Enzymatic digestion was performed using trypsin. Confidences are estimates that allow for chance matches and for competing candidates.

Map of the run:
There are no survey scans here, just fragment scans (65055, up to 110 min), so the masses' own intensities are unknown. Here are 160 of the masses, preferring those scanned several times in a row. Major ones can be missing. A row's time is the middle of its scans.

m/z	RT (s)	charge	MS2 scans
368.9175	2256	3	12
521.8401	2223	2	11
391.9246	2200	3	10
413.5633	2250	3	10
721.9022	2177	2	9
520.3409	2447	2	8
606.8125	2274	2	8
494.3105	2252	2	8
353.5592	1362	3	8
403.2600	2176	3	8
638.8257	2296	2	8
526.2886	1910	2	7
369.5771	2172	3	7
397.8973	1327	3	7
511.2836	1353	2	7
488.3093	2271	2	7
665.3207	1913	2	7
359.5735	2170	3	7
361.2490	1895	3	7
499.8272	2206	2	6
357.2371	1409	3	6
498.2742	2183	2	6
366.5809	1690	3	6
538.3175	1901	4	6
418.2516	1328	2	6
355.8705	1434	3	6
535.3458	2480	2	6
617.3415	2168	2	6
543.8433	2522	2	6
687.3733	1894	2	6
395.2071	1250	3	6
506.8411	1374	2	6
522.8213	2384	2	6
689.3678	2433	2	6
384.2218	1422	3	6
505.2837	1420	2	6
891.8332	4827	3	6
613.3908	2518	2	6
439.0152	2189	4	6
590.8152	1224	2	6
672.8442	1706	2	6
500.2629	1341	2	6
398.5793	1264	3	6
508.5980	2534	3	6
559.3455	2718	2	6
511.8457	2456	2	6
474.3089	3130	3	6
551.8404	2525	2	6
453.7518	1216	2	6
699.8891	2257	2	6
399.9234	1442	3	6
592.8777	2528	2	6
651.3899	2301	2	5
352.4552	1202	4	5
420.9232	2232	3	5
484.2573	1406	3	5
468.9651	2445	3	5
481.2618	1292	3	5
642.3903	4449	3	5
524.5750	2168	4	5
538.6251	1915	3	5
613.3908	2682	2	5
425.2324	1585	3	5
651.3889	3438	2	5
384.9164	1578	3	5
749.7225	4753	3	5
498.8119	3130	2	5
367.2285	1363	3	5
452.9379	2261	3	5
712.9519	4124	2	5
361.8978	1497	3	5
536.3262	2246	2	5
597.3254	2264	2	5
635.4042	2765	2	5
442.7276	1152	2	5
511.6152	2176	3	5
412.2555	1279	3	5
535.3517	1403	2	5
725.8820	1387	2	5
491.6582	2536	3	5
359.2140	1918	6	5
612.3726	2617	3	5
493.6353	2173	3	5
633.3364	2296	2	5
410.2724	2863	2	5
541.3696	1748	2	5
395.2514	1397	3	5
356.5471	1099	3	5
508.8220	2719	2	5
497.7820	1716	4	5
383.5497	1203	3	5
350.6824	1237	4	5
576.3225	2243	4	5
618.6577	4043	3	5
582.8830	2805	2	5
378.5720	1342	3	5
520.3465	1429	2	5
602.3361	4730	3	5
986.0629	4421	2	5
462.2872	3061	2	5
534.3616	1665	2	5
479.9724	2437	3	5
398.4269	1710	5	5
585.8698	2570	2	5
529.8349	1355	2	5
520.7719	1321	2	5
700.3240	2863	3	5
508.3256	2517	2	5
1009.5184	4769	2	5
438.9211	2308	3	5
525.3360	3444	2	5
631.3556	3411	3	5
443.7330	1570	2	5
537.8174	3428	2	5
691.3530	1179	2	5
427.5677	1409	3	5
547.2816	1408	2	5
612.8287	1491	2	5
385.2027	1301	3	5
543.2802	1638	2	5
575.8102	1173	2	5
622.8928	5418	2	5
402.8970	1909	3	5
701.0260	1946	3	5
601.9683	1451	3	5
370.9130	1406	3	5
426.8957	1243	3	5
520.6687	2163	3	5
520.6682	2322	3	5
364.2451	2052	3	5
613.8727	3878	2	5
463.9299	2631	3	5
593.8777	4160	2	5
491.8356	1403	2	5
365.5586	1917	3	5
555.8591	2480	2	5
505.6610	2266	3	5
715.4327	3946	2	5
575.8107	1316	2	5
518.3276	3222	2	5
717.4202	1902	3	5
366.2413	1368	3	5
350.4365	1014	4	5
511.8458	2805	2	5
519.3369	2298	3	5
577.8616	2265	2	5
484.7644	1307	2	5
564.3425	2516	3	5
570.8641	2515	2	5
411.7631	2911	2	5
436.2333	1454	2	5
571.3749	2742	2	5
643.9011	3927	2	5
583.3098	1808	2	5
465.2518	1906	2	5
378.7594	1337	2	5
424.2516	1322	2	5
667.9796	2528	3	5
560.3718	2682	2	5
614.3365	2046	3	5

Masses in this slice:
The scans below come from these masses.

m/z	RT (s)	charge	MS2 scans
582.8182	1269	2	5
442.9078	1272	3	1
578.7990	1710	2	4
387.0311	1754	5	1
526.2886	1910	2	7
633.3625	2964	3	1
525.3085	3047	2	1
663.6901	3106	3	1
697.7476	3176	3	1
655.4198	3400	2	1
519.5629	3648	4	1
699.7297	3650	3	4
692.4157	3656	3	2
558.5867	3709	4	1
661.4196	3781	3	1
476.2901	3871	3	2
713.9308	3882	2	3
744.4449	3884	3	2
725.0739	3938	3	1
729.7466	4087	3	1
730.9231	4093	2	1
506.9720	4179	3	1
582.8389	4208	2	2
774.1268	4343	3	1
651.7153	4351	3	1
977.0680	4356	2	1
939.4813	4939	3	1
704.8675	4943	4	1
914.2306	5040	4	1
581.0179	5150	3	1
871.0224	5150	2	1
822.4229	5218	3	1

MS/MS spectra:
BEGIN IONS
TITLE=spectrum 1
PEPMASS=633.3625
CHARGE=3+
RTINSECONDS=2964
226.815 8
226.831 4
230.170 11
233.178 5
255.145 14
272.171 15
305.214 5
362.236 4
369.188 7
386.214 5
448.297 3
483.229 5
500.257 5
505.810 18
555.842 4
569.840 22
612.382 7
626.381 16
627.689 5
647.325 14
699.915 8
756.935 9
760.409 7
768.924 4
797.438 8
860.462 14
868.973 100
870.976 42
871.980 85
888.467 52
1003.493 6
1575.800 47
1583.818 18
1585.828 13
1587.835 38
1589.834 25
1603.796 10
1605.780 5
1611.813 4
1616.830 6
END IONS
Putative IDs:
#1 (+304.21)-GTK(+304.21)DQIFNNPR, probability 99%
Ion assignments:
255.145: y2-NH3+
272.171: y2+
305.214: intact tag
362.236: b1+
369.188: y3-NH3+
386.214: y3+
448.297: b3++
483.229: y4-NH3+
500.257: y4+
505.810: b4++
569.840: b5++
626.381: b6++
627.689: precursor-NH3+++
647.325: y5+
699.915: b7++
756.935: b8++
760.409: y6+
768.924: y10++
888.467: y7+
1003.493: y8+

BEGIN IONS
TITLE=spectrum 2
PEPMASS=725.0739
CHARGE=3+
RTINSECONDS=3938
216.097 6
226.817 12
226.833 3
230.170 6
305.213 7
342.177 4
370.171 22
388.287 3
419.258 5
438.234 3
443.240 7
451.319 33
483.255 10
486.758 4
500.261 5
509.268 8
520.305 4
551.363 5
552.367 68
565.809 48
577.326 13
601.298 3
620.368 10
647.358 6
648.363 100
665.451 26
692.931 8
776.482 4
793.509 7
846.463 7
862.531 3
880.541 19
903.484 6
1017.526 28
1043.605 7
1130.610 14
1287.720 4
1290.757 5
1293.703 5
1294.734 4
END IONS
Putative IDs:
#1 (+304.21)-NTGAPTGNLYSQLTK(+304.21), probability 99%
Ion assignments:
216.097: int(SQ)
305.213: intact tag
370.171: int(PTGN)
419.258: b1+
451.319: y1+
483.255: int(PTGNL)
520.305: b2+
552.367: y2+
577.326: b3+
620.368: a4+
648.363: b4+
665.451: y3+
776.482: y4-NH3+
793.509: y4+
846.463: b6+
862.531: y5-H2O+
880.541: y5+
903.484: b7+
1017.526: b8+
1043.605: y6+
1130.610: b9+

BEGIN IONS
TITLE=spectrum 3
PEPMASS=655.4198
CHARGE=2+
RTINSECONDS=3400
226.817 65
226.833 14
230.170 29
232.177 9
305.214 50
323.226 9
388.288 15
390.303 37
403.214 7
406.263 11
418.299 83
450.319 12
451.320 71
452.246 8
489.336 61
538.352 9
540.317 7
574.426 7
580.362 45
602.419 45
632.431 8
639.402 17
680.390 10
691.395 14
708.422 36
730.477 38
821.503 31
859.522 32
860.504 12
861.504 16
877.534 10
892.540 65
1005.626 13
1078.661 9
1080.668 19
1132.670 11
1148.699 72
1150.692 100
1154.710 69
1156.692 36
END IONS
Putative IDs:
#1 (+304.21)-LAIDAAK(+304.21), probability 35%
Ion assignments:
305.214: intact tag
390.303: a1+
418.299: b1+
451.320: y1+
489.336: b2+
574.426: a3+
602.419: b3+
691.395: y4-NH3+
708.422: y4+
821.503: y5+
859.522: b6+
892.540: y6+

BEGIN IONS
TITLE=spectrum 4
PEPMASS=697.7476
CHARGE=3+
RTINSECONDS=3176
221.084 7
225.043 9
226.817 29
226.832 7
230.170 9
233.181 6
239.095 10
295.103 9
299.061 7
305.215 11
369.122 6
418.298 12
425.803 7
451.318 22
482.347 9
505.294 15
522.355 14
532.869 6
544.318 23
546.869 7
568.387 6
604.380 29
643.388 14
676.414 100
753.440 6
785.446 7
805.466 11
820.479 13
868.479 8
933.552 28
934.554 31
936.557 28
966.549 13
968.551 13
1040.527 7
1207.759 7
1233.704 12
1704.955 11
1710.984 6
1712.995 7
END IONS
Putative IDs:
#1 (+304.21)-IK(+304.21)IEDSM(+15.99)QAK(+304.21), probability 99%
Ion assignments:
305.215: intact tag
418.298: b1+
425.803: b2++
451.318: y1+
482.347: b3++
522.355: y2+
546.869: b4++
604.380: b5++
676.414: precursor-CH4SO+++
785.446: b8++
820.479: y5-CH4SO+
1207.759: b5+

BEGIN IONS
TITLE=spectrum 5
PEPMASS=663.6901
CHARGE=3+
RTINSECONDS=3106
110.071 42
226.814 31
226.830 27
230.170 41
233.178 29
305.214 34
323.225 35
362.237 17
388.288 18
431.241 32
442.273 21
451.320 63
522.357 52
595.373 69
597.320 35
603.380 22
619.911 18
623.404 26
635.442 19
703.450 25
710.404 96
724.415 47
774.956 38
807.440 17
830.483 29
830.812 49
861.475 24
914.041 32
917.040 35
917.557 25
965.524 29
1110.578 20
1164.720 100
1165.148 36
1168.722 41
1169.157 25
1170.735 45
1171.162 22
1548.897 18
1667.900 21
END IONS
Putative IDs:
#1 (+304.21)-EYLPASYHEGSK(+304.21), probability 99%
Ion assignments:
110.071: H immonium
305.214: intact tag
431.241: y5++
451.320: y1+
595.373: y3+
597.320: b2+
710.404: b3+
724.415: y4+
861.475: y5+
965.524: b6+
1110.578: b7-H2O+

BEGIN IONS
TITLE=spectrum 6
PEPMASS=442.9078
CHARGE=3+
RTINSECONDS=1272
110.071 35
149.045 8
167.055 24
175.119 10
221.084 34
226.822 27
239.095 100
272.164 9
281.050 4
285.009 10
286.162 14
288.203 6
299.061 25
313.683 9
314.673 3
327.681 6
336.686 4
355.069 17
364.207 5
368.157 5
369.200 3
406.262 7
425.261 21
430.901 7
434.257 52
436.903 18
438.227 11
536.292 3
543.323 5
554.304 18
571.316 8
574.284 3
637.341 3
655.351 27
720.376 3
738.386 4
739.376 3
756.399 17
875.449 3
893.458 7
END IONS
Putative IDs:
#1 (+304.21)-EHTTEHLR, probability 99%
Ion assignments:
110.071: H immonium
175.119: y1+
286.162: b2++
288.203: y2+
327.681: b3-H2O++
336.686: b3++
368.157: int(TEH)
406.262: a1+
425.261: y3+
434.257: b1+
436.903: precursor-H2O+++
438.227: y7-H2O++
536.292: y4-H2O+
543.323: a2+
554.304: y4+
571.316: b2+
637.341: y5-H2O+
655.351: y5+
738.386: y6-H2O+
739.376: y6-NH3+
756.399: y6+
875.449: y7-H2O+
893.458: y7+

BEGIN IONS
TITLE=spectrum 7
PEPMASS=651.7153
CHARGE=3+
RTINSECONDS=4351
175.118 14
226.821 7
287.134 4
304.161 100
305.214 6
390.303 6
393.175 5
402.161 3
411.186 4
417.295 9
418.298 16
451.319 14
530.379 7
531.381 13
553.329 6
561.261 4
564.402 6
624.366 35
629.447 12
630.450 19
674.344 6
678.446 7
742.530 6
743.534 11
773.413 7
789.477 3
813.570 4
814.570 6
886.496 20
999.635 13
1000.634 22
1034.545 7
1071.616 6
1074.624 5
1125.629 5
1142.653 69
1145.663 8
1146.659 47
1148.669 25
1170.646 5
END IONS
Putative IDs:
#1 (+304.21)-TFAPPSEIQNLK(+304.21), probability 90%
Ion assignments:
305.214: intact tag
451.319: y1+
553.329: b2+
564.402: y2+
624.366: b3+
678.446: y3+
789.477: y4-NH3+
1034.545: b7+
Likely co-fragmented peptide: (+304.21)-ILVIAADER, charge 2, m/z 652.40; its peaks: y1+ 175.118, y2+ 304.161, b2+ 531.381, y5+ 561.261, b3+ 630.450, y6+ 674.344, b4+ 743.534, y7+ 773.413, b5+ 814.570, y8+ 886.496, b7+ 1000.634

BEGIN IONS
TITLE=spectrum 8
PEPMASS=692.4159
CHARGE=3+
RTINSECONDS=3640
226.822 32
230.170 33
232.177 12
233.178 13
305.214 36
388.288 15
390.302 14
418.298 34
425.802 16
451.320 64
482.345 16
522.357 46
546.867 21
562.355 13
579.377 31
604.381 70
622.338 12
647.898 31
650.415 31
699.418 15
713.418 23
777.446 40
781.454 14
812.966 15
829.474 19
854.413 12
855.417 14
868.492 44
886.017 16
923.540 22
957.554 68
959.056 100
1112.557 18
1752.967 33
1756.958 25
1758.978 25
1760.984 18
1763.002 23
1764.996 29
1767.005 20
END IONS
Compared with scan 4, this peptide measures about 16.00 Da lighter. The peaks in common include scan 4's b1+, b2++, b3++, b4++, b5++, y1+ and y2+. Shifted by that mass, divided by the ion's charge: scan 4's b8++ to 777.446.
Putative IDs:
#1 (+304.21)-IK(+304.21)IEDSMQAK(+304.21), probability 99%
Ion assignments:
305.214: intact tag
390.302: a1+
418.298: b1+
425.802: b2++
451.320: y1+
482.345: b3++
522.357: y2+
546.867: b4++
604.381: b5++
647.898: b6++
650.415: y3+
713.418: b7++
777.446: b8++
781.454: y4+
812.966: b9++
829.474: y9++
868.492: y5+
1112.557: y7+

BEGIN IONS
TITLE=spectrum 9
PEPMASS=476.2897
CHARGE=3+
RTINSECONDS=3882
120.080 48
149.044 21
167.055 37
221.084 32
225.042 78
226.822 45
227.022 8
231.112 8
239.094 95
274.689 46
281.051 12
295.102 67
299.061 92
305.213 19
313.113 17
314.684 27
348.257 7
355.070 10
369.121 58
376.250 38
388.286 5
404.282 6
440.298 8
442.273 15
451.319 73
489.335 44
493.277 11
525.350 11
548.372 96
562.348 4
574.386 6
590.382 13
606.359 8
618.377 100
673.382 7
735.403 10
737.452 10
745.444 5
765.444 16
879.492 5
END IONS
Putative IDs:
#1 (+304.21)-ALEFNPK(+304.21), probability 99%
Ion assignments:
120.080: F immonium
274.689: y2++
305.213: intact tag
348.257: a1+
376.250: b1+
451.319: y1+
489.335: b2+
548.372: y2+
590.382: a3+
618.377: b3+
737.452: a4+
765.444: b4+
879.492: b5+

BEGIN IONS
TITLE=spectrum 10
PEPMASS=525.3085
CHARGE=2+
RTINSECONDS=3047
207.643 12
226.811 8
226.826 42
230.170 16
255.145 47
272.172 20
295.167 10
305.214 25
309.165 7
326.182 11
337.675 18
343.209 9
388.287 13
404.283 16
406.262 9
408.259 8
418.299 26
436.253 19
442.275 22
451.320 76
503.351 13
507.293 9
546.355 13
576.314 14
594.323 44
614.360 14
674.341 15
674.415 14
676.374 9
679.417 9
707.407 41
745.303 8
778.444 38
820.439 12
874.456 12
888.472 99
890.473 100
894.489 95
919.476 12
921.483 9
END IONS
Putative IDs:
#1 (+304.21)-MASLAPR, probability 99%
Ion assignments:
255.145: y2-NH3+
272.172: y2+
305.214: intact tag
326.182: y3-NH3+
343.209: y3+
408.259: a1+
436.253: b1+
507.293: b2+
576.314: b3-H2O+
594.323: b3+
614.360: y6+
679.417: a4+
707.407: b4+
778.444: b5+

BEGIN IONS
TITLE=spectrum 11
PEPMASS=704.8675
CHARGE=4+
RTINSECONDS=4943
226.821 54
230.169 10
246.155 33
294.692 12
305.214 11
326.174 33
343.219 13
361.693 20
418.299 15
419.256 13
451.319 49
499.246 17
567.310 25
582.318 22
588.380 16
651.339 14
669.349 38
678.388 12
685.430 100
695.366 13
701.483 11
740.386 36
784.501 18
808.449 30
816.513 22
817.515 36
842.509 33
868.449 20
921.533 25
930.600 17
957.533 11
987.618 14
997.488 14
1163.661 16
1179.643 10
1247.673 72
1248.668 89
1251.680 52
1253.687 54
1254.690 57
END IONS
Putative IDs:
#1 (+304.21)-NYSAQEAFDMGMVNAVVPHK(+304.21), probability 99%
Ion assignments:
294.692: y2++
305.214: intact tag
343.219: y3++
419.256: b1+
451.319: y1+
582.318: b2+
588.380: y2+
651.339: b3-H2O+
669.349: b3+
678.388: y10++
685.430: y3+
740.386: b4+
784.501: y4+
868.449: b5+
997.488: b6+
Likely co-fragmented peptide: (+304.21)-FDQLLLEAR, charge 2, m/z 704.91; its peaks: y2+ 246.155, b2+ 567.310, b3+ 695.366, b4+ 808.449, y7+ 842.509, b5+ 921.533, y8+ 957.533, b7+ 1163.661

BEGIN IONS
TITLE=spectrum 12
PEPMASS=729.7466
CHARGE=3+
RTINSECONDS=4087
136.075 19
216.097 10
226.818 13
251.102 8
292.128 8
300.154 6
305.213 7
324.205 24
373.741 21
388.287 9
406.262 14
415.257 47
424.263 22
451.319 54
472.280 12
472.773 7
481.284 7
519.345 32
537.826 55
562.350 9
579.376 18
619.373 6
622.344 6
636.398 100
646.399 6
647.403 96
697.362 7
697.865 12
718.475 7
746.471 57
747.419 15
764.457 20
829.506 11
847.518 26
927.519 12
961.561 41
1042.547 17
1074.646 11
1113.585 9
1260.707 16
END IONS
Putative IDs:
#1 (+304.21)-TLQVTNLADYQGQK(+304.21), probability 99%
Ion assignments:
136.075: Y immonium
216.097: int(TN)
292.128: int(YQ)
300.154: int(LAD)
305.213: intact tag
406.262: b1+
451.319: y1+
519.345: b2+
562.350: y2-NH3+
579.376: y2+
619.373: y3-NH3+
636.398: y3+
647.403: b3+
718.475: a4+
746.471: b4+
764.457: y4+
829.506: b5-H2O+
847.518: b5+
927.519: y5+
961.561: b6+
1042.547: y6+
1074.646: b7+
1113.585: y7+
1260.707: b9+

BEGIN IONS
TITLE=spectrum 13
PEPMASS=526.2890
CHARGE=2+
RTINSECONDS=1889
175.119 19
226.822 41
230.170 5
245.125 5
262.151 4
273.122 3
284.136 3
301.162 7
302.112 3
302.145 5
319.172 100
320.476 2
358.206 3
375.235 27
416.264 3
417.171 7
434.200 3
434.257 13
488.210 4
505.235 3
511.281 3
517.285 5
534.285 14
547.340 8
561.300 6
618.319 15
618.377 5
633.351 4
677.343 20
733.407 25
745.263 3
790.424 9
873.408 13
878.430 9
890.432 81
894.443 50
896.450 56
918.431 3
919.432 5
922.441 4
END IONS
Putative IDs:
#1 (+304.21)-ELADGSR, probability 95%
Ion assignments:
175.119: y1+
245.125: y2-NH3+
262.151: y2+
301.162: y3-H2O+
302.145: y3-NH3+
319.172: y3+
417.171: y4-NH3+
434.200: y4+
434.257: b1+
488.210: y5-NH3+
505.235: y5+
517.285: precursor-H2O++
547.340: b2+
618.319: y6+
618.377: b3+
733.407: b4+
790.424: b5+

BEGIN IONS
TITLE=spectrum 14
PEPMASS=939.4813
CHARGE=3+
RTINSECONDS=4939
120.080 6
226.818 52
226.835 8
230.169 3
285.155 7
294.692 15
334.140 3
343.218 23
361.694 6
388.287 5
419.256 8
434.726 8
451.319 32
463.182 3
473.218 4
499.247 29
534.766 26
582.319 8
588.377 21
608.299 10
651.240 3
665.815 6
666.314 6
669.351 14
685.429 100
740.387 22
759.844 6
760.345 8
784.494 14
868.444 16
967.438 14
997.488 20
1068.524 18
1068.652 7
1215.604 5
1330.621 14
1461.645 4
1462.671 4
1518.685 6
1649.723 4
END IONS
Same neutral mass as scan 11, in a different charge state and at about the same time. The peaks in common include that scan's b5+, b6+, y1+, y2+, y2++, y3+, y3++ and y4+.
Putative IDs:
#1 (+304.21)-NYSAQEAFDMGMVNAVVPHK(+304.21), probability 99%
Ion assignments:
120.080: F immonium
285.155: int(VNA)
294.692: y2++
334.140: int(AFD)
343.218: y3++
419.256: b1+
451.319: y1+
463.182: int(EAFD)
582.319: b2+
588.377: y2+
669.351: b3+
685.429: y3+
740.387: b4+
784.494: y4+
868.444: b5+
997.488: b6+
1068.524: b7+
1068.652: y7+
1215.604: b8+
1330.621: b9+
1518.685: b11+
1649.723: b12+

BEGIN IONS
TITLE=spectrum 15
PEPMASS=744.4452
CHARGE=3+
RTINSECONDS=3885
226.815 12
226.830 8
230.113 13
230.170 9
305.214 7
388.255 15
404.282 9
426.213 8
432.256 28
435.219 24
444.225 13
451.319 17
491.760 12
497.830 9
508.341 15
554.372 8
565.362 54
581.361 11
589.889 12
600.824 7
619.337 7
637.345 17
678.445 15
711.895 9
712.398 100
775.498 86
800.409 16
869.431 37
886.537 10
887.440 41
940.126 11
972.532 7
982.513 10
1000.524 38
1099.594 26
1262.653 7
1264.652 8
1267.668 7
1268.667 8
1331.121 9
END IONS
Putative IDs:
#1 (+304.21)-K(+304.21)GTVIAVDAN(+0.98)AMK(+304.21), probability 30%
Ion assignments:
305.214: intact tag
451.319: y1+
497.830: b4++
554.372: b5++
589.889: b6++
619.337: y9++

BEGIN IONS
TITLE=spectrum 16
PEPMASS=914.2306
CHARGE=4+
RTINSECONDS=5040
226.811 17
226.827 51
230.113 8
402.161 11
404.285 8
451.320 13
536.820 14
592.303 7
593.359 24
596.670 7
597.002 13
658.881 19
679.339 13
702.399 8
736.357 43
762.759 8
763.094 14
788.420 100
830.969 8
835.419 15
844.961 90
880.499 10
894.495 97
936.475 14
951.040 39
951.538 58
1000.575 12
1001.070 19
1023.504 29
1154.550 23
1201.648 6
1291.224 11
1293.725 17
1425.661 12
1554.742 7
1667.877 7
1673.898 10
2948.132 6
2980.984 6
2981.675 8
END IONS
Putative IDs:
#1 (+304.21)-DK(+304.21)GYLMSGDLVIVTQGDVMSTVGSTNTTR, probability 99%
Ion assignments:
230.113: int(TQ)
402.161: int(TQGD)
536.820: b4++
592.303: y5+
593.359: b5++
658.881: b6++
679.339: y6+
702.399: b7++
736.357: y7+
788.420: b9++
835.419: y8+
844.961: b10++
894.495: b11++
936.475: y9+
951.040: b12++
951.538: b12++ isotope
1000.575: b13++
1001.070: b13++ isotope
1023.504: y10+
1154.550: y11+
1425.661: y14+

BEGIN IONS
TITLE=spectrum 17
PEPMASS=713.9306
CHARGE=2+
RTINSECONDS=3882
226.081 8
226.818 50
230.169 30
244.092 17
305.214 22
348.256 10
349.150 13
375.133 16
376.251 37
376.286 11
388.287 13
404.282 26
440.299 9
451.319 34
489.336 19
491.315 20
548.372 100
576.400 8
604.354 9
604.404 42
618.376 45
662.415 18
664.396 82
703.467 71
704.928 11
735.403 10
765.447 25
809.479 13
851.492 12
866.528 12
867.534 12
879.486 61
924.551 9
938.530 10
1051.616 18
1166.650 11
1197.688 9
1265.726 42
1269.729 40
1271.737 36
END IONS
Same neutral mass as scan 9, in a different charge state and at about the same time. Shared peaks include scan 9's b1+, b2+, b3+, b4+, b5+, y1+ and y2+.
Putative IDs:
#1 (+304.21)-ALEFNPK(+304.21), probability 99%
Ion assignments:
305.214: intact tag
348.256: a1+
376.251: b1+
451.319: y1+
489.336: b2+
548.372: y2+
618.376: b3+
662.415: y3+
704.928: precursor-H2O++
765.447: b4+
809.479: y4+
851.492: a5+
879.486: b5+
938.530: y5+
1051.616: y6+

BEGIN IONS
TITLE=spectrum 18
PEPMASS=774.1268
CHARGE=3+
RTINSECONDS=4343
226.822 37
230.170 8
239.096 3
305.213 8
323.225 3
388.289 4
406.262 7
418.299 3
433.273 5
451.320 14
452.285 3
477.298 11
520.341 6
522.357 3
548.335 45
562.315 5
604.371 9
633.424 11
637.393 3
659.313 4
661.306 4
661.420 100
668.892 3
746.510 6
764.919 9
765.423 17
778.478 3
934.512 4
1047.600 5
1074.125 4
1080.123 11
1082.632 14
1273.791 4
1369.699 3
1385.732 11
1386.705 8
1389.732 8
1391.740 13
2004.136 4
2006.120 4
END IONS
Putative IDs:
#1 (+304.21)-QEASTLIENFK(+304.21)K(+304.21), probability 90%
Ion assignments:
305.213: intact tag
433.273: b1+
451.320: y1+
562.315: b2+
637.393: y5++
934.512: b6+
1047.600: b7+

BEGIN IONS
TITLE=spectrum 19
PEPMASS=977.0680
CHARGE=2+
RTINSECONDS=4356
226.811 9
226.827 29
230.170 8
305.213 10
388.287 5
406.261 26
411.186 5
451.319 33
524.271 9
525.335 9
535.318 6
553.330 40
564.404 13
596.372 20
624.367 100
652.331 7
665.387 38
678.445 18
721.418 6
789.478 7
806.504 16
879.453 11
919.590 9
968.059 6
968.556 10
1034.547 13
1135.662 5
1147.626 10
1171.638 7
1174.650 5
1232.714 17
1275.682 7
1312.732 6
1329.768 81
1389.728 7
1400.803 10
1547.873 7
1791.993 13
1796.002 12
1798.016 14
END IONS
The same neutral mass as scan 7, in a different charge state and at about the same time. The peaks in common include that scan's b2+, b3+, b7+, y1+, y2+ and y3+.
Putative IDs:
#1 (+304.21)-TFAPPSEIQNLK(+304.21), probability 99%
Ion assignments:
305.213: intact tag
406.261: b1+
411.186: int(PPSE)
451.319: y1+
524.271: int(PPSEI)
525.335: a2+
535.318: b2-H2O+
553.330: b2+
564.404: y2+
596.372: a3+
624.367: b3+
652.331: int(PPSEIQ)
665.387: y9++
678.445: y3+
721.418: b4+
789.478: y4-NH3+
806.504: y4+
919.590: y5+
968.059: precursor-H2O++
968.556: precursor-NH3++
1034.547: b7+
1135.662: y7+
1147.626: b8+
1232.714: y8+
1275.682: b9+
1312.732: y9-NH3+
1329.768: y9+
1389.728: b10+
1400.803: y10+
1547.873: y11+

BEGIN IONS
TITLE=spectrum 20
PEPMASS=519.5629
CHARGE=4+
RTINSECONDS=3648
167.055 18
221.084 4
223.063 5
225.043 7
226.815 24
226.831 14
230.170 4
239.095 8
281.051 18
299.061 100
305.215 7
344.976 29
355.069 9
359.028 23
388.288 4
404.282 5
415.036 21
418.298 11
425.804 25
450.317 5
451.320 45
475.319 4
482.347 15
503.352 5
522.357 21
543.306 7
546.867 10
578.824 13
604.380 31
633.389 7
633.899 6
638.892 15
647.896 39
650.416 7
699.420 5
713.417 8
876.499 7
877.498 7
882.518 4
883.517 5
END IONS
Same neutral mass as scan 8, at another charge and at about the same time. The peaks in common include that scan's b3++, b4++, b5++, b6++, b7++, y1+, y2+ and y3+.
Putative IDs:
#1 (+304.21)-IK(+304.21)IEDSMQAK(+304.21), probability 99%
Ion assignments:
305.215: intact tag
418.298: b1+
425.804: b2++
451.320: y1+
482.347: b3++
522.357: y2+
546.867: b4++
604.380: b5++
633.389: y3-NH3+
638.892: b6-H2O++
647.896: b6++
650.416: y3+
713.417: b7++

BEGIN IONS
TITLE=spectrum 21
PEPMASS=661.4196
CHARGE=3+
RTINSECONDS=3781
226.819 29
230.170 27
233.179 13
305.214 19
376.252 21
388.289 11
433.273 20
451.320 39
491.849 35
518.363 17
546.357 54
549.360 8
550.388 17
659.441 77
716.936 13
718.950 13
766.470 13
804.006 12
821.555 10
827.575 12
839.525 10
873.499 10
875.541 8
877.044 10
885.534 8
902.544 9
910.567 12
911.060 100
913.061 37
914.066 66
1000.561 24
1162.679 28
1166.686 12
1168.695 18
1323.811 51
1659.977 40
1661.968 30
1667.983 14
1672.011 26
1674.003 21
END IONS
Putative IDs:
#1 (+304.21)-AGLLPEDK(+304.21)VK(+304.21), probability 99%
Ion assignments:
305.214: intact tag
376.252: b1+
433.273: b2+
451.320: y1+
491.849: y3++
518.363: a3+
546.357: b3+
549.360: y4++
550.388: y2+
659.441: b4+
716.936: b8++
718.950: y7++
766.470: b9++
804.006: y9++
873.499: int(PEDK(+304.21)V)
885.534: b6+
1000.561: b7+
1323.811: y6+

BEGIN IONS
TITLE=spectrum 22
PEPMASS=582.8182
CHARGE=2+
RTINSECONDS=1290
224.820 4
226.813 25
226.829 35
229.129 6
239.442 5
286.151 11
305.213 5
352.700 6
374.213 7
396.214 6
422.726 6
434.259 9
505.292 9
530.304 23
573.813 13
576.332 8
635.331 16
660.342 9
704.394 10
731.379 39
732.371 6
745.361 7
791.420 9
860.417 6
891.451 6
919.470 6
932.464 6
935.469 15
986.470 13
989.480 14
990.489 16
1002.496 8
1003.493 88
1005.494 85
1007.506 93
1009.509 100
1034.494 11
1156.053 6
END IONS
Putative IDs:
#1 (+304.21)-EAAQSAGAR, probability 99%
Ion assignments:
229.129: y2-NH3+
286.151: y3-NH3+
305.213: intact tag
374.213: y4+
434.259: b1+
505.292: b2+
573.813: precursor-H2O++
576.332: b3+
660.342: y7+
704.394: b4+
731.379: y8+
791.420: b5+
919.470: b7+

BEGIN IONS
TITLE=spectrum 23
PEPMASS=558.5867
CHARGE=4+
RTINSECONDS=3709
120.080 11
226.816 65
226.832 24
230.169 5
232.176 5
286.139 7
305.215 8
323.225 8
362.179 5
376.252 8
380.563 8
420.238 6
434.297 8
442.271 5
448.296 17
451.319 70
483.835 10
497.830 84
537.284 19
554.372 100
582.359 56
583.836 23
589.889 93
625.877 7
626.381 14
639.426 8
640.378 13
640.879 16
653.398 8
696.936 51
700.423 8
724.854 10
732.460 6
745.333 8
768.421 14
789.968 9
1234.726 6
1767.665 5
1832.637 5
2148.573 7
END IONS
Putative IDs:
#1 (+304.21)-K(+304.21)GTVIAVDAN(+0.98)AMK(+304.21), probability 99%
Ion assignments:
286.139: int(AVD)
305.215: intact tag
420.238: y5++
434.297: y1-NH3+
448.296: b3++
451.319: y1+
497.830: b4++
554.372: b5++
582.359: y2+
589.889: b6++
639.426: b7++
653.398: y3+
696.936: b8++
732.460: b9++
768.421: y4+
789.968: b10++

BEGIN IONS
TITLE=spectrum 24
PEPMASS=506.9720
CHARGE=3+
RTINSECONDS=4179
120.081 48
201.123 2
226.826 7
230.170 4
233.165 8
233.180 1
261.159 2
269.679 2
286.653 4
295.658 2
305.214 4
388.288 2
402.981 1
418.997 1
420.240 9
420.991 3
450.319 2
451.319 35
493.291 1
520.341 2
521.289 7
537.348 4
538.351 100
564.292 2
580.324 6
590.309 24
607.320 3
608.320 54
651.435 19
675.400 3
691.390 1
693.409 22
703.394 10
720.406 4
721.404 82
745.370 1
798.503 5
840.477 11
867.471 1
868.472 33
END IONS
Putative IDs:
#1 (+304.21)-DTSLFISK(+304.21), probability 99%
Ion assignments:
120.081: F immonium
201.123: int(SL)
233.165: int(LF-CO)
261.159: int(LF)
269.679: y2++
305.214: intact tag
420.240: b1+
451.319: y1+
493.291: a2+
520.341: y2-H2O+
521.289: b2+
538.351: y2+
580.324: a3+
590.309: b3-H2O+
608.320: b3+
651.435: y3+
693.409: a4+
703.394: b4-H2O+
721.404: b4+
798.503: y4+
840.477: a5+
868.472: b5+

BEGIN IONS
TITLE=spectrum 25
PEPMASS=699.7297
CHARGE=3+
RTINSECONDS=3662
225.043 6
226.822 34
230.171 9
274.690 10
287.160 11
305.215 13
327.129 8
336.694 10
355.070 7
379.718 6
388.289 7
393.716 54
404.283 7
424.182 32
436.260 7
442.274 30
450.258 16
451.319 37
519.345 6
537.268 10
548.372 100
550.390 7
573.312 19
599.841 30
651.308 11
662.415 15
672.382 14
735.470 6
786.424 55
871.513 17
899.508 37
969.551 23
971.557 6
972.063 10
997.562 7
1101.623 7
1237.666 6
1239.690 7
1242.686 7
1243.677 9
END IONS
Putative IDs:
#1 (+304.21)-HMVNLPPNDLNPK(+304.21), probability 99%
Ion assignments:
274.690: y2++
287.160: b2++
305.215: intact tag
327.129: int(PND)
336.694: b3++
393.716: b4++
424.182: int(PPND)
442.274: b1+
450.258: b5++
451.319: y1+
537.268: int(PPNDL)
548.372: y2+
573.312: b2+
599.841: y8++
651.308: int(PPNDLN)
662.415: y3+
672.382: b3+
786.424: b4+
871.513: a5+
899.508: b5+
1101.623: y7+

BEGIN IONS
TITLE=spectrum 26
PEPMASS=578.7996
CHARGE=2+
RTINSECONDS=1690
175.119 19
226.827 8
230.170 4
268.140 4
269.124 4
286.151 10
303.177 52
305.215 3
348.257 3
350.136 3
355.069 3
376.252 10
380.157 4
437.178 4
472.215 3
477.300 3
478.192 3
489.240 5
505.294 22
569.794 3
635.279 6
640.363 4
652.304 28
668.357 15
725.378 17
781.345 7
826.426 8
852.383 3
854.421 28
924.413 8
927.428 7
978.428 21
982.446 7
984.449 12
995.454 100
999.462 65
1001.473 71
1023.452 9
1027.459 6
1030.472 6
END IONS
Putative IDs:
#1 (+304.21)-AEYGEQR, probability 99%
Ion assignments:
175.119: y1+
286.151: y2-NH3+
303.177: y2+
305.215: intact tag
348.257: a1+
350.136: int(EYG)
376.252: b1+
472.215: y4-NH3+
477.300: a2+
478.192: int(YGEQ)
489.240: y4+
505.294: b2+
569.794: precursor-H2O++
635.279: y5-NH3+
640.363: a3+
652.304: y5+
668.357: b3+
725.378: b4+
781.345: y6+
826.426: a5+
854.421: b5+

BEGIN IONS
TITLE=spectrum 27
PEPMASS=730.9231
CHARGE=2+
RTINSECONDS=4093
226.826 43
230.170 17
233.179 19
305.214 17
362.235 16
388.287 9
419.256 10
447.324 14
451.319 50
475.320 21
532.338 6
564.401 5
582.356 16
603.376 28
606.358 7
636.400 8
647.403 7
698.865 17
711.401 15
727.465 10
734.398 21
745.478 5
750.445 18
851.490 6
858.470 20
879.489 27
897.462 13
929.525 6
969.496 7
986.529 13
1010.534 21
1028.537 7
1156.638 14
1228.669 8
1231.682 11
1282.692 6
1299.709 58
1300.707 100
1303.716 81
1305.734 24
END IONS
Putative IDs:
#1 (+304.21)-GIQFEMK(+304.21), probability 99%
Ion assignments:
305.214: intact tag
362.235: b1+
447.324: a2+
451.319: y1+
475.320: b2+
582.356: y2+
603.376: b3+
711.401: y3+
750.445: b4+
851.490: a5+
858.470: y4+
879.489: b5+
969.496: y5-NH3+
986.529: y5+
1010.534: b6+

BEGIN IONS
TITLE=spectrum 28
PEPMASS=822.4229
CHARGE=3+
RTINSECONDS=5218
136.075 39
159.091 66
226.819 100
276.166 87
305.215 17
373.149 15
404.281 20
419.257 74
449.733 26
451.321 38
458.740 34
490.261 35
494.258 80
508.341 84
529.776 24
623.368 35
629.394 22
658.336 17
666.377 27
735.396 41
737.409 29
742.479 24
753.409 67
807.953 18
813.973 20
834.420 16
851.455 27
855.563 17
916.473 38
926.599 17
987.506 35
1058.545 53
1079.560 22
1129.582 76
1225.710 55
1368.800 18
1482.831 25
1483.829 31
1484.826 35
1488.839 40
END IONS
Putative IDs:
#1 (+304.21)-VFDSYAAAWADLNNDGK(+304.21), probability 99%
Ion assignments:
136.075: Y immonium
159.091: W immonium
305.215: intact tag
373.149: int(WAD)
404.281: b1+
451.321: y1+
508.341: y2+
623.368: y3+
666.377: b3+
735.396: b4-H2O+
737.409: y4+
753.409: b4+
834.420: y5-NH3+
851.455: y5+
916.473: b5+
987.506: b6+
1058.545: b7+
1079.560: y7+
1129.582: b8+
Likely co-fragmented peptide: (+304.21)-NPIILALDVDTR, charge 2, m/z 822.49; its peaks: y2+ 276.166, y4+ 490.261, b3+ 629.394, b4+ 742.479, b5+ 855.563, b6+ 926.599, y11+ 1225.710, b10+ 1368.800

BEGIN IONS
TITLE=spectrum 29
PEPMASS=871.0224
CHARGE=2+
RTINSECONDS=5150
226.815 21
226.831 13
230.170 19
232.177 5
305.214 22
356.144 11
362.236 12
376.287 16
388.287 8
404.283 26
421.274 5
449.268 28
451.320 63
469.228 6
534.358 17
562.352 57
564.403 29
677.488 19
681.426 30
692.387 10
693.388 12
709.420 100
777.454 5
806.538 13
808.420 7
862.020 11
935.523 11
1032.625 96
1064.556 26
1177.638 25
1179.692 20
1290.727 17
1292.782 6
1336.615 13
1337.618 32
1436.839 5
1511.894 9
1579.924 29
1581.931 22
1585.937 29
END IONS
Putative IDs:
#1 (+304.21)-GSLFPEELLK(+304.21), probability 99%
Ion assignments:
305.214: intact tag
356.144: int(PEE)
362.236: b1+
421.274: a2+
449.268: b2+
451.320: y1+
469.228: int(PEEL)
534.358: a3+
562.352: b3+
564.403: y2+
677.488: y3+
681.426: a4+
709.420: b4+
806.538: y4+
862.020: precursor-H2O++
935.523: b6+
1032.625: y6+
1064.556: b7+
1177.638: b8+
1179.692: y7+
1290.727: b9+
1292.782: y8+

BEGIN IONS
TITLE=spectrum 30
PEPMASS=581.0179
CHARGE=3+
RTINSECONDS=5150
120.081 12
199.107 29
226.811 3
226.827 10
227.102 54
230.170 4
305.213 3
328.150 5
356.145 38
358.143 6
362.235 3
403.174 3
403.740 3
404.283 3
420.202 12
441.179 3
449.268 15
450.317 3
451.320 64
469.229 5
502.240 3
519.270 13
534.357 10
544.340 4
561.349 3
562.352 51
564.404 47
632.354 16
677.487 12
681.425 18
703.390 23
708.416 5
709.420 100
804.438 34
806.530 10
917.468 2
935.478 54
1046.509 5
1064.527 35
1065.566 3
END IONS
Same neutral mass as scan 29, at another charge and at about the same time. The peaks in common include scan 29's b1+, b2+, b3+, b4+, y1+, y2+, y3+ and y4+.
Putative IDs:
#1 (+304.21)-GSLFPEELLK(+304.21), probability 99%
Ion assignments:
120.081: F immonium
199.107: int(PE-CO)
227.102: int(PE)
305.213: intact tag
356.145: int(PEE)
362.235: b1+
449.268: b2+
451.320: y1+
469.229: int(PEEL)
534.357: a3+
544.340: b3-H2O+
562.352: b3+
564.404: y2+
677.487: y3+
681.425: a4+
709.420: b4+
806.530: y4+

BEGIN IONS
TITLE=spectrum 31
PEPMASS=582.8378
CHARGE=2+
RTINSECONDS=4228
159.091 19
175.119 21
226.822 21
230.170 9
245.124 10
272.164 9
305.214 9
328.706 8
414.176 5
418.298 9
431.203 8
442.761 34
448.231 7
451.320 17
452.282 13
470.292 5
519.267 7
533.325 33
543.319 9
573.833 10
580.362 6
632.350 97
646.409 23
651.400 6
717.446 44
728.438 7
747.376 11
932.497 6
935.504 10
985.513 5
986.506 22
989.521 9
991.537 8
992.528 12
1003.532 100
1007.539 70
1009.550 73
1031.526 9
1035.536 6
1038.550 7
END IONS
Putative IDs:
#1 (+304.21)-IDLAWSR, probability 95%
Ion assignments:
159.091: W immonium
175.119: y1+
245.124: y2-NH3+
305.214: intact tag
418.298: b1+
431.203: y3-NH3+
448.231: y3+
519.267: y4+
533.325: b2+
573.833: precursor-H2O++
632.350: y5+
646.409: b3+
717.446: b4+
747.376: y6+

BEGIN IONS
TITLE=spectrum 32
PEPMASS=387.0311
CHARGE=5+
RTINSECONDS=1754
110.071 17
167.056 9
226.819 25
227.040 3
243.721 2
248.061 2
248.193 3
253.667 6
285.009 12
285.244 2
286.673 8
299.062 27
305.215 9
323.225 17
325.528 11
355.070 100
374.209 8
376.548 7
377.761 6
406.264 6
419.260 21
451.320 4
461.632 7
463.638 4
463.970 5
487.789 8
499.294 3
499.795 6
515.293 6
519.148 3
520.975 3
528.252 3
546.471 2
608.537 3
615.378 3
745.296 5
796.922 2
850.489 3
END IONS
Putative IDs: none found

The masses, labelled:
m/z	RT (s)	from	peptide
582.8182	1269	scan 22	(+304.21)-EAAQSAGAR
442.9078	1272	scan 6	(+304.21)-EHTTEHLR
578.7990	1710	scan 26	(+304.21)-AEYGEQR
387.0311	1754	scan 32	not assigned
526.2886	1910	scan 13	(+304.21)-ELADGSR
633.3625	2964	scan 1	(+304.21)-GTK(+304.21)DQIFNNPR
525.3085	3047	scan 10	(+304.21)-MASLAPR
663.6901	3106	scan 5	(+304.21)-EYLPASYHEGSK(+304.21)
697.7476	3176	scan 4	(+304.21)-IK(+304.21)IEDSM(+15.99)QAK(+304.21)
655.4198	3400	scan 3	(+304.21)-LAIDAAK(+304.21) (only a guess)
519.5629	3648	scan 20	(+304.21)-IK(+304.21)IEDSMQAK(+304.21)
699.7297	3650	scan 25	(+304.21)-HMVNLPPNDLNPK(+304.21)
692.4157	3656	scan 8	(+304.21)-IK(+304.21)IEDSMQAK(+304.21)
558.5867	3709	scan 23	(+304.21)-K(+304.21)GTVIAVDAN(+0.98)AMK(+304.21)
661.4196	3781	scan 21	(+304.21)-AGLLPEDK(+304.21)VK(+304.21)
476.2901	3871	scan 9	(+304.21)-ALEFNPK(+304.21)
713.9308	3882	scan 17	(+304.21)-ALEFNPK(+304.21)
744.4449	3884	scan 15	(+304.21)-K(+304.21)GTVIAVDAN(+0.98)AMK(+304.21) (only a guess)
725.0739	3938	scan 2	(+304.21)-NTGAPTGNLYSQLTK(+304.21)
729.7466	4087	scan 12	(+304.21)-TLQVTNLADYQGQK(+304.21)
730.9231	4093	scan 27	(+304.21)-GIQFEMK(+304.21)
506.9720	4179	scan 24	(+304.21)-DTSLFISK(+304.21)
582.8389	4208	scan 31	(+304.21)-IDLAWSR
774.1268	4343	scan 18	(+304.21)-QEASTLIENFK(+304.21)K(+304.21)
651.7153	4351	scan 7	(+304.21)-TFAPPSEIQNLK(+304.21)
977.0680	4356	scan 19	(+304.21)-TFAPPSEIQNLK(+304.21)
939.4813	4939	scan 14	(+304.21)-NYSAQEAFDMGMVNAVVPHK(+304.21)
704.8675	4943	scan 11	(+304.21)-NYSAQEAFDMGMVNAVVPHK(+304.21)
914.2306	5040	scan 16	(+304.21)-DK(+304.21)GYLMSGDLVIVTQGDVMSTVGSTNTTR
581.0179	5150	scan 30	(+304.21)-GSLFPEELLK(+304.21)
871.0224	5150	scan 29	(+304.21)-GSLFPEELLK(+304.21)
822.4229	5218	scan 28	(+304.21)-VFDSYAAAWADLNNDGK(+304.21)